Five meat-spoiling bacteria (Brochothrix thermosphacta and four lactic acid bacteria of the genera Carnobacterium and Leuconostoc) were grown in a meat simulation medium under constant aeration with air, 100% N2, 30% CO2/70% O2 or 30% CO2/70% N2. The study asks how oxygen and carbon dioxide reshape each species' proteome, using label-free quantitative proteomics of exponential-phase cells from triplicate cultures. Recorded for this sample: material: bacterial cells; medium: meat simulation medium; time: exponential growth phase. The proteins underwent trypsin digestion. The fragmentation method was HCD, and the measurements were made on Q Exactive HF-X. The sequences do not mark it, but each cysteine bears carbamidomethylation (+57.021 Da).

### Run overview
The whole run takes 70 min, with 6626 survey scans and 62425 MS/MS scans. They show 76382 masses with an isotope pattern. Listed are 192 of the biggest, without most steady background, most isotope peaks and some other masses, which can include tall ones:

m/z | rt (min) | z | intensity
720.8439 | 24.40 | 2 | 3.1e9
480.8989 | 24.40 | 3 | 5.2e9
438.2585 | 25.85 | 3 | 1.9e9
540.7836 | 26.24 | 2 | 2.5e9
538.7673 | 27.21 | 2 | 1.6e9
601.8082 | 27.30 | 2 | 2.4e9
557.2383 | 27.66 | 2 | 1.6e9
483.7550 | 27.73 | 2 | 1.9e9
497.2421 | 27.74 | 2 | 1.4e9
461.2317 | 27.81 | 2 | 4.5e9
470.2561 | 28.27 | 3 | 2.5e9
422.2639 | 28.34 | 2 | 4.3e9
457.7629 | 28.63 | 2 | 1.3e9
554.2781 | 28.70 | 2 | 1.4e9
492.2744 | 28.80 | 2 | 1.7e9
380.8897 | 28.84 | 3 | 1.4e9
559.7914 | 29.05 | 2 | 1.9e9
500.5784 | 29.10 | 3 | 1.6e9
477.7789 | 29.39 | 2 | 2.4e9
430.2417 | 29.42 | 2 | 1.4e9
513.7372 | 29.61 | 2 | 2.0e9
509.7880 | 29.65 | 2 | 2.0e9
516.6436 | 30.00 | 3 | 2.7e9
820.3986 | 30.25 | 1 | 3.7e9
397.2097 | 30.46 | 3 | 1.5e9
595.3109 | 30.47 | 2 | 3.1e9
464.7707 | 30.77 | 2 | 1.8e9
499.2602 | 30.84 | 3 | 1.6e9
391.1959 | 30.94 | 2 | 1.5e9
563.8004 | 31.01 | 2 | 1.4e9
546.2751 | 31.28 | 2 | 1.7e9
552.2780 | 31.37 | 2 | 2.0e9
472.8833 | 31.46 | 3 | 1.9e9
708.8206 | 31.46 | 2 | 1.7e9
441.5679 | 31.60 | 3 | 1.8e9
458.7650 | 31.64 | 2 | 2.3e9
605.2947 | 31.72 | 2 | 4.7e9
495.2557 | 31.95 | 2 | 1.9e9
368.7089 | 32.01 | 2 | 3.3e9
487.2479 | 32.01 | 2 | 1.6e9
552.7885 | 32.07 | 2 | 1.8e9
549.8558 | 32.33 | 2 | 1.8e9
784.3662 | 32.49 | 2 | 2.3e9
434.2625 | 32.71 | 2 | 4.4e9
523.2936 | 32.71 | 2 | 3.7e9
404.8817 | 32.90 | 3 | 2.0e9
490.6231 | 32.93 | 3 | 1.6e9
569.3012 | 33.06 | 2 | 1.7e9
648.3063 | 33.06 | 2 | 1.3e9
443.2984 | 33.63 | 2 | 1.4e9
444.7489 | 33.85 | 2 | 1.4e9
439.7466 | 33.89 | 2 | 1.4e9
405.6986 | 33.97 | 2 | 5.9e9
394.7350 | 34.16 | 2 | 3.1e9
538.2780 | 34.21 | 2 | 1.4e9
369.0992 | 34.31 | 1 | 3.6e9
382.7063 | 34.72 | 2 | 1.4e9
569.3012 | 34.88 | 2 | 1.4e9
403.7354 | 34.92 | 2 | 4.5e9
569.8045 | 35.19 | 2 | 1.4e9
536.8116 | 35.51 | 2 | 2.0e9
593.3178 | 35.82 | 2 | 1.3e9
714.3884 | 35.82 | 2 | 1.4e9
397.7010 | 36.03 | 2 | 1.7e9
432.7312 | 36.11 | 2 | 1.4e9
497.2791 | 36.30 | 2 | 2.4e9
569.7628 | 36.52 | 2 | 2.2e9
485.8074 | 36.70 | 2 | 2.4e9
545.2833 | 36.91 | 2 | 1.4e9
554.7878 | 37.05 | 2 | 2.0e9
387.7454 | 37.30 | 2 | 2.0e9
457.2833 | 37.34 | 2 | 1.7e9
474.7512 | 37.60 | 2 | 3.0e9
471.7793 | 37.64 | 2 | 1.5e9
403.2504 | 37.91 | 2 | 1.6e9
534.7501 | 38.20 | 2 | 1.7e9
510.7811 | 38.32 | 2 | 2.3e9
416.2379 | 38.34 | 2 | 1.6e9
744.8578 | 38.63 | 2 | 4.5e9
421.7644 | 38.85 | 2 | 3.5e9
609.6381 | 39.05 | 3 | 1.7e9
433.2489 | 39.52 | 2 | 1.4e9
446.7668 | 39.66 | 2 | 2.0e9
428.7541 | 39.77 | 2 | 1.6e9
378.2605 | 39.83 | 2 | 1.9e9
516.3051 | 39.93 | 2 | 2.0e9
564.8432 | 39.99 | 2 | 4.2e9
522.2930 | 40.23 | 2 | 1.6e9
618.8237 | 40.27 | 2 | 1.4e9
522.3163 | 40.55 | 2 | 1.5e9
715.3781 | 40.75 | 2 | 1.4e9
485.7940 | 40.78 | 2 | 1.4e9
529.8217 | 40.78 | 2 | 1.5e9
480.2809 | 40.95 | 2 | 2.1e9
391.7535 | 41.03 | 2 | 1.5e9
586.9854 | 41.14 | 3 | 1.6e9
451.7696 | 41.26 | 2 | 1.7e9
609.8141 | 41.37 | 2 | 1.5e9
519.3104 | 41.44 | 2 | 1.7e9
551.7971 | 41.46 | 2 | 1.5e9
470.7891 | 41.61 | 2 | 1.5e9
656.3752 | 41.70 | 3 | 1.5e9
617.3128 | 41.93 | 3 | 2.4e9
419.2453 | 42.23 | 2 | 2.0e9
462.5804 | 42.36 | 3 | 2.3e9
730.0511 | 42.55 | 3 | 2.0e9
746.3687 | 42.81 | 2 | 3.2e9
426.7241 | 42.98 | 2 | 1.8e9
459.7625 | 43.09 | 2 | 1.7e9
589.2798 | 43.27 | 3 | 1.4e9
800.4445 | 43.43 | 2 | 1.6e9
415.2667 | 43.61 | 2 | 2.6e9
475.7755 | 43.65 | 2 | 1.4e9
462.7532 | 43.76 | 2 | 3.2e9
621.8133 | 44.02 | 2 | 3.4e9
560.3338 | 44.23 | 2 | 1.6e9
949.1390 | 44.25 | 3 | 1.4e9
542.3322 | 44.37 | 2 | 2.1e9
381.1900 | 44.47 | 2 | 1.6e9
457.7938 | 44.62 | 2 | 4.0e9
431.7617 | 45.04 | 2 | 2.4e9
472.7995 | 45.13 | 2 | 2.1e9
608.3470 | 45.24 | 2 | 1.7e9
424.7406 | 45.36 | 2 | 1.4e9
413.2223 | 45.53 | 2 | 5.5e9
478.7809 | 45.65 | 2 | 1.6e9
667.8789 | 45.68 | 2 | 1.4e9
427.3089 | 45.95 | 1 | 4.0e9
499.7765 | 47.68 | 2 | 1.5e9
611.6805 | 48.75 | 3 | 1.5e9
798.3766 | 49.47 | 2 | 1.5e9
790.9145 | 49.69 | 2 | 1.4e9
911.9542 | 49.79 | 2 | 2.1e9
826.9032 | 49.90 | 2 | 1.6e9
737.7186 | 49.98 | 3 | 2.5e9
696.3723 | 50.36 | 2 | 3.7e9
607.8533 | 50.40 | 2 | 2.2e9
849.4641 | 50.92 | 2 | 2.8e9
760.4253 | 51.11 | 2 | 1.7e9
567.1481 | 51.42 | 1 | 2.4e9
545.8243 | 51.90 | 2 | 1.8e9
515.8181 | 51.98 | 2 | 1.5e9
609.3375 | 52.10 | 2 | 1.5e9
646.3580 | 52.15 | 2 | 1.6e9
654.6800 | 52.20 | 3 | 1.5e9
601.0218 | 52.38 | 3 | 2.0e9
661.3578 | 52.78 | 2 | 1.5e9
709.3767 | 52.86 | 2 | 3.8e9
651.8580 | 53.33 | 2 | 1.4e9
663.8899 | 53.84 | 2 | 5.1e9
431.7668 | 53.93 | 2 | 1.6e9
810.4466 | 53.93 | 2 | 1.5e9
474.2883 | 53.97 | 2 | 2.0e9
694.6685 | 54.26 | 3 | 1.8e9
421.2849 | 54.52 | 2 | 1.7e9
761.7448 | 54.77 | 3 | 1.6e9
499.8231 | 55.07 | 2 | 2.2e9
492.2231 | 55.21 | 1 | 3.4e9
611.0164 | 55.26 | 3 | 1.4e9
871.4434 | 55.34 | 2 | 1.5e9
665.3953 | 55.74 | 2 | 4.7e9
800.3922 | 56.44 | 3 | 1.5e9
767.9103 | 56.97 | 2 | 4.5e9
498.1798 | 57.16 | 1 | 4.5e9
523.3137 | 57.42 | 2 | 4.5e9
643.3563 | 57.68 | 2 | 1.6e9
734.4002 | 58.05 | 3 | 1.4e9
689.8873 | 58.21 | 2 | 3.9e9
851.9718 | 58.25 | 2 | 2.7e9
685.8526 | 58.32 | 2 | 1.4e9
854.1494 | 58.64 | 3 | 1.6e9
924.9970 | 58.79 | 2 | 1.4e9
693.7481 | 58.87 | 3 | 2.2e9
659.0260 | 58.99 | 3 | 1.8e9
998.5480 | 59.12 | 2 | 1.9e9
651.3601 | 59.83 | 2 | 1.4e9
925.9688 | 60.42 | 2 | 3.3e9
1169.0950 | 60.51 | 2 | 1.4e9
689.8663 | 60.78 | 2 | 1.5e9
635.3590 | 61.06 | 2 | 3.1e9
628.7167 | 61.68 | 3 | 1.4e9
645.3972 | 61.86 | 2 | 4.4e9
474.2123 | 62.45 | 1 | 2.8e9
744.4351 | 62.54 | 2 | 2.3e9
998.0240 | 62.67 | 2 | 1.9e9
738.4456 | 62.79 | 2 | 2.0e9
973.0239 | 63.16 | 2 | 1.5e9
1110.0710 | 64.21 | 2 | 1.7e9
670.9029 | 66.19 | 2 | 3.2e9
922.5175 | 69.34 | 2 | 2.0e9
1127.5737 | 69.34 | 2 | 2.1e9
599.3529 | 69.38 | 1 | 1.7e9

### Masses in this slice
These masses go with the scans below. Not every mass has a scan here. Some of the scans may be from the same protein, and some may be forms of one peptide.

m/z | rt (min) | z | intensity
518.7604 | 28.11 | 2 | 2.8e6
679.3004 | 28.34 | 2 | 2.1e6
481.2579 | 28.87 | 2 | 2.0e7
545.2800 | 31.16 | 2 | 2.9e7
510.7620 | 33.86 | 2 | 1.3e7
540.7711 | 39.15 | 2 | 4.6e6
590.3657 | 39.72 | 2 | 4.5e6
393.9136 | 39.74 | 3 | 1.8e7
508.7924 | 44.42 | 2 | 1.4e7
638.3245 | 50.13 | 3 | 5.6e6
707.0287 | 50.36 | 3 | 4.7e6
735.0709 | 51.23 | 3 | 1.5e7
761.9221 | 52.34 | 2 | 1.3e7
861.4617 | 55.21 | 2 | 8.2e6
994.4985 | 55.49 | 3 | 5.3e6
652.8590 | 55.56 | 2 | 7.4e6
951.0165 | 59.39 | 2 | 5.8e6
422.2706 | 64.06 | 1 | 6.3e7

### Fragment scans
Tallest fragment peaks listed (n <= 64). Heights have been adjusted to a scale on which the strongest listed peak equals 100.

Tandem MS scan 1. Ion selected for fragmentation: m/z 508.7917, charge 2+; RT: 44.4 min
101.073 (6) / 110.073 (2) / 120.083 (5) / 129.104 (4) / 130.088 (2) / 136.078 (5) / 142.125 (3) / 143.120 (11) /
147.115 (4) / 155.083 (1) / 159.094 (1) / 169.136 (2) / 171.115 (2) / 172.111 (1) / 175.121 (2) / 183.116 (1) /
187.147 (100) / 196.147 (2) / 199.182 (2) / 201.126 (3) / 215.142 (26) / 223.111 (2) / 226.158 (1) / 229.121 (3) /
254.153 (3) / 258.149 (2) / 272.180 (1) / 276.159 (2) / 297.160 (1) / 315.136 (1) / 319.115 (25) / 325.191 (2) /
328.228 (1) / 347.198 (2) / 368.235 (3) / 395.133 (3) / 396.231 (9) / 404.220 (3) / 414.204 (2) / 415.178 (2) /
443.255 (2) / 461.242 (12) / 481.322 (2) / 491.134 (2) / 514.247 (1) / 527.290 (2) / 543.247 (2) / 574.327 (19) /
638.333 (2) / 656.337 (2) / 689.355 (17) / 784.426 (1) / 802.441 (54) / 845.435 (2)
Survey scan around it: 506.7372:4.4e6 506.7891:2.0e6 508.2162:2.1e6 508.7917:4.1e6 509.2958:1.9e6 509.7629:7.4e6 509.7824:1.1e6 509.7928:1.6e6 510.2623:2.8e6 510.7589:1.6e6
Assignment: TILDIGGAEK, confident
Identified fragments: 129.104 y1-18, 130.088 y1-17, 143.120 int(IG-28), 147.115 y1, 171.115 int(IG), 187.147 a2, 201.126 int(LD-28), 215.142 b2, 229.121 int(LD), 258.149 y2-18, 276.159 y2, 315.136 int(GGAE), 328.228 b3, 347.198 y3, 404.220 y4, 443.255 b4, 461.242 y5, 574.327 y6, 689.355 y7, 784.426 y8-18, 802.441 y8

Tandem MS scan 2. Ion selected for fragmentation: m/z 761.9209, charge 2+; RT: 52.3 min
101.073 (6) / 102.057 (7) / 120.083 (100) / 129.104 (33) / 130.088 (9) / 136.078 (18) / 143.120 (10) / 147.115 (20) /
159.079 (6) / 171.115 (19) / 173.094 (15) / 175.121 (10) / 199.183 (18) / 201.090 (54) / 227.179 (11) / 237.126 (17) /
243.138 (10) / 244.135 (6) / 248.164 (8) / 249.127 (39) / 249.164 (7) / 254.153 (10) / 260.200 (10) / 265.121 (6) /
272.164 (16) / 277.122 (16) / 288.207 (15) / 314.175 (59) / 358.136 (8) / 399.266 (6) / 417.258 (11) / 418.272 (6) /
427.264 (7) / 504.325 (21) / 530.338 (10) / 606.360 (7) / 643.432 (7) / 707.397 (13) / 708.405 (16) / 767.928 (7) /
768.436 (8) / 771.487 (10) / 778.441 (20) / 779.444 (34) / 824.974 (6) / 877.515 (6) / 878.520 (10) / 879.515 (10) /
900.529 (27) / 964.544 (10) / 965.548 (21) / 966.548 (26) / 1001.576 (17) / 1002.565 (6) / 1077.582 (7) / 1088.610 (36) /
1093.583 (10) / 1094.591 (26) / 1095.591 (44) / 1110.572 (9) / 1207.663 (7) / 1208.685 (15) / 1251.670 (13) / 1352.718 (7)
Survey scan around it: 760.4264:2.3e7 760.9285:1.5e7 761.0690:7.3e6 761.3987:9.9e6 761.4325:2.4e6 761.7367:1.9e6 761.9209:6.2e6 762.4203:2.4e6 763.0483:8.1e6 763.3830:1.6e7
Assignment: VATYSTEQLLEIR, confident
Identified fragments: 101.073 Imm-Q, 102.057 Imm-E, 136.078 Imm-Y, 143.120 a2, 171.115 b2, 175.121 y1, 254.153 b3-18, 272.164 b3, 288.207 y2, 530.338 y4, 771.487 y6, 900.529 y7, 1001.576 y8, 1088.610 y9, 1251.670 y10, 1352.718 y11
Likely co-fragmented peptide: AELIESVATSTGLTK [z=2] - 147.115 y1, 201.090 b2, 248.164 y2, 314.175 b3, 418.272 y4, 427.264 b4, 778.441 y8, 877.515 y9, 964.544 y10, 1093.583 y11

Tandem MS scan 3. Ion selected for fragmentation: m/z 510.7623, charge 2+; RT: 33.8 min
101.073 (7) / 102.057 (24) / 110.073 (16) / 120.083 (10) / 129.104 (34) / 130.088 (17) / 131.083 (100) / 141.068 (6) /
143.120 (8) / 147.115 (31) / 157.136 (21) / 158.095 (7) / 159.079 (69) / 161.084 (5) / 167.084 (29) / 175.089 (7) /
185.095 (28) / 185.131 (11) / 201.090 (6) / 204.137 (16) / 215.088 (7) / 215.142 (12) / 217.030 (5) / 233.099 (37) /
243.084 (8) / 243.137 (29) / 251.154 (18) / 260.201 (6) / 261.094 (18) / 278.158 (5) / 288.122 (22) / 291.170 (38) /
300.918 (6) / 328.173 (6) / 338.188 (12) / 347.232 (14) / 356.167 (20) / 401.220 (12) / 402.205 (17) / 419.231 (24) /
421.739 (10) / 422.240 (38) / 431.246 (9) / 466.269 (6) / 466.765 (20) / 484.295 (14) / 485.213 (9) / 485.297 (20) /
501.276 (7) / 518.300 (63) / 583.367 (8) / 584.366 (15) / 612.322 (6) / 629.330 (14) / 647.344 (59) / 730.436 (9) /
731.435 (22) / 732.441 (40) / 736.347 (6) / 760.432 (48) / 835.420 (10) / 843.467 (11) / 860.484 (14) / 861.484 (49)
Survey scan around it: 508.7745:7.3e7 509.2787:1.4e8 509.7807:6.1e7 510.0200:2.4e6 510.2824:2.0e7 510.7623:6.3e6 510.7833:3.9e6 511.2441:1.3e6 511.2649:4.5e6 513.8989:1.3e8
Assignment: EMLEVQSGK, confident
Identified fragments: 101.073 Imm-Q, 102.057 a1, 129.104 y1-18, 130.088 y1-17, 147.115 y1, 204.137 y2, 233.099 a2, 243.084 b2-18, 261.094 b2, 291.170 y3, 356.167 b3-18, 401.220 y4-18, 402.205 y4-17, 419.231 y4, 485.213 b4-18, 501.276 y5-17, 518.300 y5, 629.330 y6-18, 647.344 y6, 760.432 y7
Likely co-fragmented peptide: SAEFVHSLK [z=2] - 159.079 b2, 260.201 y2, 288.122 b3, 347.232 y3, 484.295 y4, 583.367 y5, 730.436 y6

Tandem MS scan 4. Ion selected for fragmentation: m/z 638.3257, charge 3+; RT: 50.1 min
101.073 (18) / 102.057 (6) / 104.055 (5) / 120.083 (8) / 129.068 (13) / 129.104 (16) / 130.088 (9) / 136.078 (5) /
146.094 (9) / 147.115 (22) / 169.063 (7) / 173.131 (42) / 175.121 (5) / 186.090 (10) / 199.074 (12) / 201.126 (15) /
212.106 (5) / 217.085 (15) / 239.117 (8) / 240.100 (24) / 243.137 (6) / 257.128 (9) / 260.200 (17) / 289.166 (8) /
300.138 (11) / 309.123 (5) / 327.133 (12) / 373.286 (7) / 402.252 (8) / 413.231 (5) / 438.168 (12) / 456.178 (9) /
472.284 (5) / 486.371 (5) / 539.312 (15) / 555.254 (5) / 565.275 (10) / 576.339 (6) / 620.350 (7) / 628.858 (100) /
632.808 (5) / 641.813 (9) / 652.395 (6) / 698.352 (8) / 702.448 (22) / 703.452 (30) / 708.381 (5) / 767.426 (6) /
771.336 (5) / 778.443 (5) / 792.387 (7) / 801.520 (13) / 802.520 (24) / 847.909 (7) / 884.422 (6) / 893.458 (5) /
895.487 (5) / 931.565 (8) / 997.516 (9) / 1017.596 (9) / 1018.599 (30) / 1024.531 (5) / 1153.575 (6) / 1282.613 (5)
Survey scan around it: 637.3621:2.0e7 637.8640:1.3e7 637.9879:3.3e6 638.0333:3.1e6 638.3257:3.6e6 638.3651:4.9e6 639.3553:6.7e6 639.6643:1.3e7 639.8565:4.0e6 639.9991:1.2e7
Assignment: SLQGMIEEEQDIHLNR at M+1, confident
Identified fragments: 101.073 Imm-Q, 102.057 Imm-E, 104.055 Imm-M, 173.131 a2, 175.121 y1, 201.126 b2, 289.166 y2, 402.252 y3, 539.312 y4, 632.808 y10-18^2, 641.813 y10^2, 652.395 y5, 698.352 y11^2, 767.426 y6, 792.387 y13^2, 847.909 y14-17^2, 895.487 y7, 1024.531 y8, 1153.575 y9, 1282.613 y10

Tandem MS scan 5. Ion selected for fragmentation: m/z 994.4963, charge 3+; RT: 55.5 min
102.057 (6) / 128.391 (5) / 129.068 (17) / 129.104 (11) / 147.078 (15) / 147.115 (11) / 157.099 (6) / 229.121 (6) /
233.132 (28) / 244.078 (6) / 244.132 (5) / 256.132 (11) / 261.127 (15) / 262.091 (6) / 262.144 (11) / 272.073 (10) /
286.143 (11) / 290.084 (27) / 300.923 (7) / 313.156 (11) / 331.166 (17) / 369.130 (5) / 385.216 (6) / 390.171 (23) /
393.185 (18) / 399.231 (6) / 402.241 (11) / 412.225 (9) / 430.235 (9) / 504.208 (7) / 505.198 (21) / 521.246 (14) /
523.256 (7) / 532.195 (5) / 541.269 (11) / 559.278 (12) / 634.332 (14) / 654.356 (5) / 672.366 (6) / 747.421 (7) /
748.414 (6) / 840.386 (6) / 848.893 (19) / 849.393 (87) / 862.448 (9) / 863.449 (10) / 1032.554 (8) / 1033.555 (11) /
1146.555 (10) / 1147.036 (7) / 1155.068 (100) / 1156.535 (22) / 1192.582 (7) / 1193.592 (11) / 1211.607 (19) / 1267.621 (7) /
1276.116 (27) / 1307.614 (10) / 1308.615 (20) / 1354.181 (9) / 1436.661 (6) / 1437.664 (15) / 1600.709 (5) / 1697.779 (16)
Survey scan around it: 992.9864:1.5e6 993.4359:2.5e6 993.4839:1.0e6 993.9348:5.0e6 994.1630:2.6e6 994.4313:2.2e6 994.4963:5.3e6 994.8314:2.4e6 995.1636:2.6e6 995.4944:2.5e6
Assignment: SSVGVEIPNCNSRPVMLSEVMNSQAFK at M+1, tentative
Identified fragments: 102.057 Imm-E, 129.104 y1-18, 147.078 a2, 147.115 y1, 244.132 int(SVG), 256.132 b3-18, 286.143 int(GVE), 313.156 b4-18, 331.166 b4, 385.216 int(VGVE), 399.231 int(GVEI), 402.241 a5, 412.225 b5-18, 430.235 b5, 541.269 b6-18, 559.278 b6, 654.356 b7-18, 672.366 b7, 1146.555 y20-17^2, 1155.068 y20^2, 1192.582 b22-17^2, 1211.607 y21^2, 1267.621 y22-17^2, 1276.116 y22^2, 1308.615 b24^2, 1354.181 y24^2

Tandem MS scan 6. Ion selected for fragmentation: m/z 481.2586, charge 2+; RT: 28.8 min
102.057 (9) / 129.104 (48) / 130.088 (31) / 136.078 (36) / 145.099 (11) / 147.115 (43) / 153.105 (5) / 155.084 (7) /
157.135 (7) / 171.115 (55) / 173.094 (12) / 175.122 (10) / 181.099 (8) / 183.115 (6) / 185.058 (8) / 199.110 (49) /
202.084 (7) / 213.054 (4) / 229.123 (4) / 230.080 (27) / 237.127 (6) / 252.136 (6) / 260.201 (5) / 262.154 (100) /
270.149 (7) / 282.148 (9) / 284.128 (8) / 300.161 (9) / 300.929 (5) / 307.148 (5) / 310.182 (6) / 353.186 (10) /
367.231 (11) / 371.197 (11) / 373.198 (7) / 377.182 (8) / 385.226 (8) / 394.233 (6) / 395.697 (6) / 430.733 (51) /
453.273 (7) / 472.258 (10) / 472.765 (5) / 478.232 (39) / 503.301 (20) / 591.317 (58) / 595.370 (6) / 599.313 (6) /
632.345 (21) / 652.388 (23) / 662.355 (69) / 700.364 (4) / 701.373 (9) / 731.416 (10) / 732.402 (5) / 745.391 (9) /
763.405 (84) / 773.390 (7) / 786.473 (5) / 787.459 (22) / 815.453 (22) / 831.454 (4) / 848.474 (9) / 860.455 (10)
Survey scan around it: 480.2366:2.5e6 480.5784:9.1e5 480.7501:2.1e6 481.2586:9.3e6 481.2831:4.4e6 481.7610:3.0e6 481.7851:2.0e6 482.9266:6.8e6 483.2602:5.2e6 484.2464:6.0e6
Assignment: TPTALTDSR, confident
Identified fragments: 145.099 int(TA-28), 155.084 int(TA-18), 171.115 a2, 173.094 int(TA), 175.122 y1, 181.099 b2-18, 199.110 b2, 252.136 int(PTA-18), 262.154 y2, 270.149 int(PTA), 282.148 b3-18, 300.161 b3, 353.186 b4-18, 371.197 b4, 373.198 y7-18^2, 377.182 y3, 430.733 y8^2, 478.232 y4, 591.317 y5, 599.313 int(PTALTD), 662.355 y6, 700.364 b7, 745.391 y7-18, 763.405 y7, 860.455 y8
Likely co-fragmented peptide: IDRPIGYK [z=2] - 147.115 y1, 229.123 b2, 310.182 y2, 385.226 b3, 652.388 b6, 815.453 b7, 848.474 y7

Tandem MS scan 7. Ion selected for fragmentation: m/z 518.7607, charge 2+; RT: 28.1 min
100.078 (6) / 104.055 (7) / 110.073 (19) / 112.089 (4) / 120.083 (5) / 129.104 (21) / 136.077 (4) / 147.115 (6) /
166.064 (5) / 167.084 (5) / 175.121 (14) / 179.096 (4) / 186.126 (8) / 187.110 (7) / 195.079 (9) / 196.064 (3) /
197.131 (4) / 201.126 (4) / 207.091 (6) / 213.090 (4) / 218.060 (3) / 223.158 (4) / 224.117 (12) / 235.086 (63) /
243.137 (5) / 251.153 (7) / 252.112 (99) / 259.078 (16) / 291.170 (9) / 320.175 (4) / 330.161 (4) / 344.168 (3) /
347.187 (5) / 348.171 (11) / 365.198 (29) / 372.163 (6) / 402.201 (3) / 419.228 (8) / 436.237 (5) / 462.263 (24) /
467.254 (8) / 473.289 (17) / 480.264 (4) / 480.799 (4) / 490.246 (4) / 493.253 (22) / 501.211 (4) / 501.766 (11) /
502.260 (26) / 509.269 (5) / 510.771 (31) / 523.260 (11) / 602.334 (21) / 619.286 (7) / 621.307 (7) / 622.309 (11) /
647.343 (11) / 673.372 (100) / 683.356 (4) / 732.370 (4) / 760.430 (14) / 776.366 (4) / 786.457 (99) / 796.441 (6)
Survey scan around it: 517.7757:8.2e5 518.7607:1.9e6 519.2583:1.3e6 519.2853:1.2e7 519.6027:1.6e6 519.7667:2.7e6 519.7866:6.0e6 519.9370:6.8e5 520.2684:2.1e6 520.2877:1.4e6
Against scan 3, this peptide measures about 16.00 Da heavier. Recurring here: scan 3's y1, y3, y4, y6 and y7.
Assignment: EM(+15.99)LEVQSGK, fairly confident
Identified fragments: 104.055 Imm-M, 129.104 y1-18, 147.115 y1, 186.126 y2-18, 187.110 y2-17, 213.090 b2-64, 259.078 b2-18, 291.170 y3, 372.163 b3-18, 402.201 y4-17, 419.228 y4, 501.211 b4-18, 647.343 y6, 760.430 y7
Likely co-fragmented peptide: NHLAEANLR [z=2] - 175.121 y1, 252.112 b2, 365.198 b3, 436.237 b4, 473.289 y4, 602.334 y5, 673.372 y6, 786.457 y7

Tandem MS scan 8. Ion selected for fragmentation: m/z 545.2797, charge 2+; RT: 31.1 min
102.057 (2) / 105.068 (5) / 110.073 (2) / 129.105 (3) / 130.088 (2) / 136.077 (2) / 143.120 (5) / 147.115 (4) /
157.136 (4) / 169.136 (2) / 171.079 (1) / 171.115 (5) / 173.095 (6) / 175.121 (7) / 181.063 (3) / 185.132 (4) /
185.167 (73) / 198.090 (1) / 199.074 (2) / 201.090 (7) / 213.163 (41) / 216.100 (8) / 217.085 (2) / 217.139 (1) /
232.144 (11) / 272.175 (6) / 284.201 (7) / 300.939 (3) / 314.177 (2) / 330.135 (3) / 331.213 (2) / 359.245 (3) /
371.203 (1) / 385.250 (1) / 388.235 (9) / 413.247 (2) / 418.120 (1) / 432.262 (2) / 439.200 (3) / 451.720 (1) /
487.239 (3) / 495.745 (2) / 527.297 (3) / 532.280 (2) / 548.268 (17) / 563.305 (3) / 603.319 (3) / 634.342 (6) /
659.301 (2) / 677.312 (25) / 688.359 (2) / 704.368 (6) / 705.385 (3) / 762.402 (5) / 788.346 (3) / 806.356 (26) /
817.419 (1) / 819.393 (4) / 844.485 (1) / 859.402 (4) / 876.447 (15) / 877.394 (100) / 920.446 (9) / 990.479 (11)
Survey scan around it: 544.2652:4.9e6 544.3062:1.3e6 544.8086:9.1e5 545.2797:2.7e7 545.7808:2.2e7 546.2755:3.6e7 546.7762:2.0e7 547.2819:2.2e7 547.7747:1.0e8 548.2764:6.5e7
Assignment: VLAEECGVGR, confident
Identified fragments: 102.057 Imm-E, 157.136 int(LA-28), 173.095 int(AE-28), 175.121 y1, 185.132 int(LA), 185.167 a2, 201.090 int(AE), 213.163 b2, 232.144 y2, 284.201 b3, 314.177 int(LAE), 330.135 int(AEE), 331.213 y3, 385.250 a4, 388.235 y4, 413.247 b4, 439.200 y8^2, 495.745 y9^2, 548.268 y5, 659.301 y6-18, 677.312 y6, 788.346 y7-18, 806.356 y7, 877.394 y8, 990.479 y9
Likely co-fragmented peptide: SQNGAAMSIGR [z=2] - 216.100 b2, 432.262 y4, 563.305 y5, 634.342 y6, 705.385 y7, 762.402 y8, 876.447 y9

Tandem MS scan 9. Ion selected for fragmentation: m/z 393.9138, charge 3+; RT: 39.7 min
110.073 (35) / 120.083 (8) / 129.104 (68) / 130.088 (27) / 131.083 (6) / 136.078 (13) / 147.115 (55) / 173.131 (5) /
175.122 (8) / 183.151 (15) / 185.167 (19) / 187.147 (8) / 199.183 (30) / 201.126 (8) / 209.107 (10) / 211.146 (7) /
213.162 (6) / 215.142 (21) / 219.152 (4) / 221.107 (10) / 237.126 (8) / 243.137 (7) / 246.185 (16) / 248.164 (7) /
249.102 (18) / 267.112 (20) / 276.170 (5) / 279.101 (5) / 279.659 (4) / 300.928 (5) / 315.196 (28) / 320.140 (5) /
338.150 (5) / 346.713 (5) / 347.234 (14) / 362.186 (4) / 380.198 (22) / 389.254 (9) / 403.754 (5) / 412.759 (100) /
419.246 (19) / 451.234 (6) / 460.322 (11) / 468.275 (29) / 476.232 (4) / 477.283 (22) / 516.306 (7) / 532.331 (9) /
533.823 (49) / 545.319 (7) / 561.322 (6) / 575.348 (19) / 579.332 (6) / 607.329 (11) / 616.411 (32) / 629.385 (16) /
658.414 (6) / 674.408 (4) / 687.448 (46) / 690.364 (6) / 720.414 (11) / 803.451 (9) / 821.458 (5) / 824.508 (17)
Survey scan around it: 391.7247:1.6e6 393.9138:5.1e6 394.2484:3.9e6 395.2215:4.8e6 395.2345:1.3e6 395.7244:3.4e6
Assignment: ILEHAGVLTVK, confident
Identified fragments: 110.073 Imm-H, 129.104 y1-18, 130.088 y1-17, 147.115 y1, 173.131 int(TV-28), 185.167 int(VL-28), 187.147 int(LT-28), 199.183 a2, 201.126 int(TV), 209.107 int(HA), 213.162 int(VL), 215.142 int(LT), 243.137 int(LE), 246.185 y2, 249.102 int(EH-18), 267.112 int(EH), 320.140 int(EHA-18), 338.150 int(EHA), 347.234 y3, 362.186 int(LEH-18), 380.198 int(LEH), 403.754 y8-18^2, 412.759 y8^2, 451.234 int(LEHA), 460.322 y4, 468.275 y9-18^2, 477.283 y9^2, 533.823 y10^2, 616.411 y6, 687.448 y7, 720.414 b7, 824.508 y8

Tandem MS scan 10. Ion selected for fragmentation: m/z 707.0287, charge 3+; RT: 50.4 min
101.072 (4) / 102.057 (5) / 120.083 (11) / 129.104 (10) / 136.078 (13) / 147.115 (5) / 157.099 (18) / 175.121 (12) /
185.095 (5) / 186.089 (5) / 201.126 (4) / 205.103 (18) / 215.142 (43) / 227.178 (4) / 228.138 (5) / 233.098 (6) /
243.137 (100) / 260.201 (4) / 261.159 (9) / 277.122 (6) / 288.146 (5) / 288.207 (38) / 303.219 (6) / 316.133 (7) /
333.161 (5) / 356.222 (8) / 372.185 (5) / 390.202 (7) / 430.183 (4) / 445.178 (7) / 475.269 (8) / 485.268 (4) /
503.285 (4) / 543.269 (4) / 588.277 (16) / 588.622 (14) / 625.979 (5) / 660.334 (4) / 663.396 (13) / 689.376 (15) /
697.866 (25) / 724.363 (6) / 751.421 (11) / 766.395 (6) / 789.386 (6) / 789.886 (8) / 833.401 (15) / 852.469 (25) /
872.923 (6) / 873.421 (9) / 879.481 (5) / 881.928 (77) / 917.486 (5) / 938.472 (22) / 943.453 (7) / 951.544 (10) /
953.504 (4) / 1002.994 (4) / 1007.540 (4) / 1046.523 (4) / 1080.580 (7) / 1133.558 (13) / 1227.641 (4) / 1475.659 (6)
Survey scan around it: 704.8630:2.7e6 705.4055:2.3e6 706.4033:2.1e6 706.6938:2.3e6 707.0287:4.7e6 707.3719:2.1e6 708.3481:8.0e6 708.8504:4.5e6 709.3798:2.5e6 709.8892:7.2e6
Assignment: IELPSMNSISEKEEQDLR at M+1, confident
Identified fragments: 101.072 Imm-Q, 102.057 Imm-E, 157.099 int(PS-28), 175.121 y1, 185.095 int(PS), 201.126 int(SI), 215.142 a2, 243.137 b2, 288.207 y2, 356.222 b3, 430.183 int(PSMN), 625.979 y16^3, 660.334 y5, 724.363 y12^2, 789.386 y6, 789.886 y13^2, 833.401 y14^2, 872.923 y15-18^2, 873.421 y15-17^2, 881.928 y15^2, 917.486 y7, 938.472 y16^2, 1002.994 y17^2, 1046.523 y8, 1133.558 y9

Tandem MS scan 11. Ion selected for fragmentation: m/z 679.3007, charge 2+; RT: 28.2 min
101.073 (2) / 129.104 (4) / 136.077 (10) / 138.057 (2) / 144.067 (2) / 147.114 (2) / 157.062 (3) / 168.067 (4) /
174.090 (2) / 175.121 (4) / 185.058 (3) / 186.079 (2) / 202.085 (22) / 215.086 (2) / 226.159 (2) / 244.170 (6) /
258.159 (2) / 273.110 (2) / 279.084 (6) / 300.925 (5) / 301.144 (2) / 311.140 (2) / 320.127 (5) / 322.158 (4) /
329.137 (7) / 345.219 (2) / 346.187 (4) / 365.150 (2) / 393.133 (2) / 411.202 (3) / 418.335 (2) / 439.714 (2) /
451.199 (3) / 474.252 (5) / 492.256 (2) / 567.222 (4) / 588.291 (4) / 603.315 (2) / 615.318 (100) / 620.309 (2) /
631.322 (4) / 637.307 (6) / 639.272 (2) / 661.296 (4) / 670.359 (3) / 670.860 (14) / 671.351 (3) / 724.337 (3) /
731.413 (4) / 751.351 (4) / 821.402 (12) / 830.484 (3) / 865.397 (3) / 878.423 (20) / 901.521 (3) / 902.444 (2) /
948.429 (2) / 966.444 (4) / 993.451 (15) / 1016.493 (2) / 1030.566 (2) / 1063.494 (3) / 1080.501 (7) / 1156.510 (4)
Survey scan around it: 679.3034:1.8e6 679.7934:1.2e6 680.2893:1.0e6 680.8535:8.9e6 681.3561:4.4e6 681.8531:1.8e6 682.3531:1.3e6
Assignment: SNYDGPSYQNGR, confident
Identified fragments: 101.073 Imm-Q, 136.077 Imm-Y, 174.090 a2, 175.121 y1, 185.058 b2-17, 202.085 b2, 346.187 y3, 365.150 b3, 411.202 y7^2, 439.714 y8^2, 474.252 y4, 637.307 y5, 821.402 y7, 878.423 y8, 993.451 y9, 1156.510 y10

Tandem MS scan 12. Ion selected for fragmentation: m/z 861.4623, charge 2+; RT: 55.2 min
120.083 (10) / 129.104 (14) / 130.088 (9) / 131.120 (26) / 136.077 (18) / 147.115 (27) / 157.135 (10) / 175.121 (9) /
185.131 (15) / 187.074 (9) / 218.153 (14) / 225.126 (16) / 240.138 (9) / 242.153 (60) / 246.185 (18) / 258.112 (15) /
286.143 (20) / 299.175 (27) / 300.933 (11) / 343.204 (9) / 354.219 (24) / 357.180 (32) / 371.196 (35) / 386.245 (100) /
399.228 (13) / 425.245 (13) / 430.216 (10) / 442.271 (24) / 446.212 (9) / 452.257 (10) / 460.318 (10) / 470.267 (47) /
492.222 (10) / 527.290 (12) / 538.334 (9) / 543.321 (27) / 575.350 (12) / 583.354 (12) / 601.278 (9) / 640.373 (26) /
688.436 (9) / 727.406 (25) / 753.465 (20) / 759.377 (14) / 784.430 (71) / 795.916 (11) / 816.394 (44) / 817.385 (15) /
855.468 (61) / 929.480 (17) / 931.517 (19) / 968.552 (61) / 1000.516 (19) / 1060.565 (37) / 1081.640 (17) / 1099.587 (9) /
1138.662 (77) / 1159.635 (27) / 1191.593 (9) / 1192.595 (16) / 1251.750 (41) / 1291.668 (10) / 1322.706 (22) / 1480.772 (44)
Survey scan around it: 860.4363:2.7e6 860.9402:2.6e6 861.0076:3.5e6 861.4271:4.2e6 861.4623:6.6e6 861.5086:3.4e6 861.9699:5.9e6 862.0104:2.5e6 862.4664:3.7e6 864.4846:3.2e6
Assignment: IQGTYVENEIDTIVK, confident
Identified fragments: 129.104 y1-18, 130.088 y1-17, 136.077 Imm-Y, 147.115 y1, 225.126 b2-17, 242.153 b2, 246.185 y2, 299.175 b3, 357.180 int(NEI), 460.318 y4, 575.350 y5, 688.436 y6, 795.916 y14-18^2, 931.517 y8, 1060.565 y9, 1159.635 y10, 1322.706 y11, 1480.772 y13
Likely co-fragmented peptide: LAGEVIGIIAGPSPAEVK [z=2] - 185.131 b2, 371.196 b4, 470.267 b5, 543.321 y5, 583.354 b6, 640.373 b7, 727.406 y7, 753.465 b8, 784.430 y8, 855.468 y9, 968.552 y10, 1081.640 y11, 1138.662 y12, 1251.750 y13

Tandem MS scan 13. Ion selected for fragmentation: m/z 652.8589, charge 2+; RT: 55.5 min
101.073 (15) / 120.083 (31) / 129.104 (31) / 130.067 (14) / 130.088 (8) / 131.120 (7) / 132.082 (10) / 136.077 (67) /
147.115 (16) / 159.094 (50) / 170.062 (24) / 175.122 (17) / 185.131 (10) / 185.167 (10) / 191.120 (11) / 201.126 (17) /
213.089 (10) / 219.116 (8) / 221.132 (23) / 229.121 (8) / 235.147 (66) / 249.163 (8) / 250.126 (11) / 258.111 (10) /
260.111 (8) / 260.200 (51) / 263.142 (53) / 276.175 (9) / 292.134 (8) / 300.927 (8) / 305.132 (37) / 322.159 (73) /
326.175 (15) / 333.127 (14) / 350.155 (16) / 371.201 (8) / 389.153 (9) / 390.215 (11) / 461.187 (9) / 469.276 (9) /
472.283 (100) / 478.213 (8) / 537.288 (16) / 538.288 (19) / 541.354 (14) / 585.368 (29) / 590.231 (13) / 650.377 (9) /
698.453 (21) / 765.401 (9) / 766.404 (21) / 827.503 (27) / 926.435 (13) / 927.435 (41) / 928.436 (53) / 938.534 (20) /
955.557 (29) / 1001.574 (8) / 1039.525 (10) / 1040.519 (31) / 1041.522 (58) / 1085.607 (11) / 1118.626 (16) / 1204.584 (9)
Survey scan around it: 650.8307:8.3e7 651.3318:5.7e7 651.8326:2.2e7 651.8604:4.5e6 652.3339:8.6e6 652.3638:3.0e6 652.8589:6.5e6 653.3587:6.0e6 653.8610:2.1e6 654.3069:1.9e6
Assignment: WYQEILPDLK, confident
Identified fragments: 101.073 Imm-Q, 129.104 y1-18, 130.088 y1-17, 136.077 Imm-Y, 147.115 y1, 159.094 Imm-W, 260.200 y2, 322.159 a2, 326.175 int(LPD), 350.155 b2, 461.187 b3-17, 469.276 y8-18^2, 472.283 y4, 478.213 b3, 585.368 y5, 590.231 b4-17, 698.453 y6, 827.503 y7, 938.534 y8-17, 955.557 y8, 1118.626 y9

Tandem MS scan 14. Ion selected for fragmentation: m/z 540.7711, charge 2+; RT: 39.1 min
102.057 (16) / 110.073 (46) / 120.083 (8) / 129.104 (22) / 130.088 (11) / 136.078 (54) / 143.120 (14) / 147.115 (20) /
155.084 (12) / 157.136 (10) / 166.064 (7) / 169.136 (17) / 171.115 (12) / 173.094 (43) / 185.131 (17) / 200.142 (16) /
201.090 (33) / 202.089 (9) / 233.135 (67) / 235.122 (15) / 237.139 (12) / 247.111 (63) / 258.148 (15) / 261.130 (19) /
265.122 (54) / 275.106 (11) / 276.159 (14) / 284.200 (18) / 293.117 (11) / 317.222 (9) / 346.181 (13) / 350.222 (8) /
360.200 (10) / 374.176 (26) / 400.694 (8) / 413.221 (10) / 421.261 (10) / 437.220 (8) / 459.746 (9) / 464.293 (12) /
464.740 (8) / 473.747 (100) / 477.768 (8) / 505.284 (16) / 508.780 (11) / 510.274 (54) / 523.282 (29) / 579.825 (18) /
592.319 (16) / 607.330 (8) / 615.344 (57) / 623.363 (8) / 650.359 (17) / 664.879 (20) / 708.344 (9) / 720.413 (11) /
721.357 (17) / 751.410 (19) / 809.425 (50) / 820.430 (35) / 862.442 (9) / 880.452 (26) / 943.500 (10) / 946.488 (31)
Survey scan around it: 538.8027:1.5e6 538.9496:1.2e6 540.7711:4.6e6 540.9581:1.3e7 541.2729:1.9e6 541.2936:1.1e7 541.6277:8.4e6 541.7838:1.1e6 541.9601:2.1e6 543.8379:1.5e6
Assignment: AEETGEFGLK, fairly confident
Identified fragments: 102.057 Imm-E, 120.083 Imm-F, 129.104 y1-18, 130.088 y1-17, 147.115 y1, 173.094 a2, 201.090 b2, 317.222 y3, 464.293 y4, 650.359 y6, 751.410 y7, 862.442 y8-18, 880.452 y8
Likely co-fragmented peptide: EYVALVHGEIPHEK [z=3] - 276.159 y2, 293.117 b2, 413.221 y3, 510.274 y4, 623.363 y5, 809.425 y7, 946.488 y8

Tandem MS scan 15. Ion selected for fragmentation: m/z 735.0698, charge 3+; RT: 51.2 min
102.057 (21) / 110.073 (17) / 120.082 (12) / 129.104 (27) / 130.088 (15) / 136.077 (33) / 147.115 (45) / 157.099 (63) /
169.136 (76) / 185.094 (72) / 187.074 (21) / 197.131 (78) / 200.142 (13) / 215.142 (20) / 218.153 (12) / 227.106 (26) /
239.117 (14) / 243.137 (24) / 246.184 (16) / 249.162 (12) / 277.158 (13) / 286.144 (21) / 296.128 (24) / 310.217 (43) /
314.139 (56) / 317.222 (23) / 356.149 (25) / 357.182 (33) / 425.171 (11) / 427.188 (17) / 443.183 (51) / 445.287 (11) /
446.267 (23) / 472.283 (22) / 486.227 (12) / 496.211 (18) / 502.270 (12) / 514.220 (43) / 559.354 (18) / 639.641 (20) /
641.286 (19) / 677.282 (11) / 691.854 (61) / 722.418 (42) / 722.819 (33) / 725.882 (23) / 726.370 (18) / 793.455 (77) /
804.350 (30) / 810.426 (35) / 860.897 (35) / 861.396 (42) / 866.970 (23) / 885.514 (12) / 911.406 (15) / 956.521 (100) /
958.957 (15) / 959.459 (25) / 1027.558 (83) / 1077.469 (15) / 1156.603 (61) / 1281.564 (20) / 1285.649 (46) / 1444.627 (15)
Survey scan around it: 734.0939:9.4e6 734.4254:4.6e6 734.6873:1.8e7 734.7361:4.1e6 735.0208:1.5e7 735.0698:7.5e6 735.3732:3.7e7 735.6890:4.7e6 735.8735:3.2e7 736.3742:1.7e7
Assignment: LENLLGEGTYQVGDKLPVEK at M+1, fairly confident
Identified fragments: 102.057 Imm-E, 129.104 y1-18, 130.088 y1-17, 136.077 Imm-Y, 147.115 y1, 215.142 a2, 243.137 b2, 357.182 b3, 472.283 y4, 810.426 y15^2, 866.970 y16^2, 885.514 y8

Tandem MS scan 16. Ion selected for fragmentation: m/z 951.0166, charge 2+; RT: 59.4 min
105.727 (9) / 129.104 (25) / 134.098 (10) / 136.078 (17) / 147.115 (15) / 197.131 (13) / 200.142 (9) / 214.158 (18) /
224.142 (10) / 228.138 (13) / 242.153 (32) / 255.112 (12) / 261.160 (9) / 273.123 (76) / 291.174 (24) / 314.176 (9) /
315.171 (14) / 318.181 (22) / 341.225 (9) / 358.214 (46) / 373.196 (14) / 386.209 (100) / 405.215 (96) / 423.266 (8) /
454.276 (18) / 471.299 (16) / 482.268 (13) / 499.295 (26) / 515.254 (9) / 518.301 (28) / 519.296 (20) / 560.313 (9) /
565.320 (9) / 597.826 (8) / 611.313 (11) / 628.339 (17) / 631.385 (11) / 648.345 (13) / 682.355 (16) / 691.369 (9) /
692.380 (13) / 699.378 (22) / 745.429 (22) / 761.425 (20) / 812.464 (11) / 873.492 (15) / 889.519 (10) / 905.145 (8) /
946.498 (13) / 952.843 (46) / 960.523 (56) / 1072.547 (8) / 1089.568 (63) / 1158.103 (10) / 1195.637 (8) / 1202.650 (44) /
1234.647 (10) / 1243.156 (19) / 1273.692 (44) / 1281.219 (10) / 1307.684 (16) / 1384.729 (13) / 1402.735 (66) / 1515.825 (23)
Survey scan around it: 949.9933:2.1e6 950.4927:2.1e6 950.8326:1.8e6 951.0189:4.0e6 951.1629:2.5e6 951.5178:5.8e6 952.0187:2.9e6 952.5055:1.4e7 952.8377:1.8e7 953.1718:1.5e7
Assignment: ASNLIEALESQNLISGNK, confident
Identified fragments: 129.104 y1-18, 147.115 y1, 200.142 int(NL-28), 228.138 int(NL), 255.112 b3-18, 261.160 y2, 273.123 b3, 314.176 int(IEA), 315.171 int(SNL), 318.181 y3, 341.225 int(NLI), 358.214 a4, 386.209 b4, 405.215 y4, 471.299 a5, 482.268 b5-17, 499.295 b5, 518.301 y5, 611.313 b6-17, 628.339 b6, 631.385 y6, 682.355 b7-17, 699.378 b7, 745.429 y7, 812.464 b8, 873.492 y8, 960.523 y9, 1072.547 y10-17, 1089.568 y10, 1202.650 y11, 1273.692 y12, 1384.729 y13-18, 1402.735 y13, 1515.825 y14

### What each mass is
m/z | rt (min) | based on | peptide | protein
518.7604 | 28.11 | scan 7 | EM(+15.99)LEVQSGK | FCD domain-containing protein (A0AAW9K8M6)
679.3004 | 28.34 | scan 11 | SNYDGPSYQNGR | DNA translocase FtsK (A0AAW9K661)
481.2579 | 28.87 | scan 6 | TPTALTDSR | DNA translocase FtsK (A0AAW9K661)
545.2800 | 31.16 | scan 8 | VLAEECGVGR | FCD domain-containing protein (A0AAW9K8M6)
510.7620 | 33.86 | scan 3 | EMLEVQSGK | FCD domain-containing protein (A0AAW9K8M6)
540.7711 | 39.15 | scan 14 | AEETGEFGLK | DNA translocase FtsK (A0AAW9K661)
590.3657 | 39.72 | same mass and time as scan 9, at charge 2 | ILEHAGVLTVK | FCD domain-containing protein (A0AAW9K8M6)
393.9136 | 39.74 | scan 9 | ILEHAGVLTVK | FCD domain-containing protein (A0AAW9K8M6)
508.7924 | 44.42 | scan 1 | TILDIGGAEK | DNA translocase FtsK (A0AAW9K661)
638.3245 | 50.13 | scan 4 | SLQGMIEEEQDIHLNR at M+1 | DNA translocase FtsK (A0AAW9K661)
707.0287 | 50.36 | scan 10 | IELPSMNSISEKEEQDLR at M+1 | DNA translocase FtsK (A0AAW9K661)
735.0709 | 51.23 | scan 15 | LENLLGEGTYQVGDKLPVEK at M+1 | FCD domain-containing protein (A0AAW9K8M6)
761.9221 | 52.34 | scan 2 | VATYSTEQLLEIR | FCD domain-containing protein (A0AAW9K8M6)
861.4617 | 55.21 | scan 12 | IQGTYVENEIDTIVK | DNA translocase FtsK (A0AAW9K661)
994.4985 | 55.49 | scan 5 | SSVGVEIPNCNSRPVMLSEVMNSQAFK at M+1 (uncertain) | DNA translocase FtsK (A0AAW9K661), if the peptide is right
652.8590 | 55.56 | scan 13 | WYQEILPDLK | FCD domain-containing protein (A0AAW9K8M6)
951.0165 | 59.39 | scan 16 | ASNLIEALESQNLISGNK | DNA translocase FtsK (A0AAW9K661)
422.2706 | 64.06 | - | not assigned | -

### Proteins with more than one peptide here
- Scans 1, 4, 6, 10, 11, 12, 14 and 16: 8 peptides of DNA translocase FtsK (RAK27_15675, A0AAW9K661). These scans cover residues 2-13, 115-123, 258-273, 424-441, 687-696, 772-781, 801-815 and 875-892 of its 911 residues. Scan 5 may belong here too.
- Scans 2, 3, 7, 8, 9, 13 and 15: 6 peptides of FCD domain-containing protein (RAK27_13080, A0AAW9K8M6). These scans cover residues 14-43, 52-62, 74-95 and 151-160 of its 213 residues.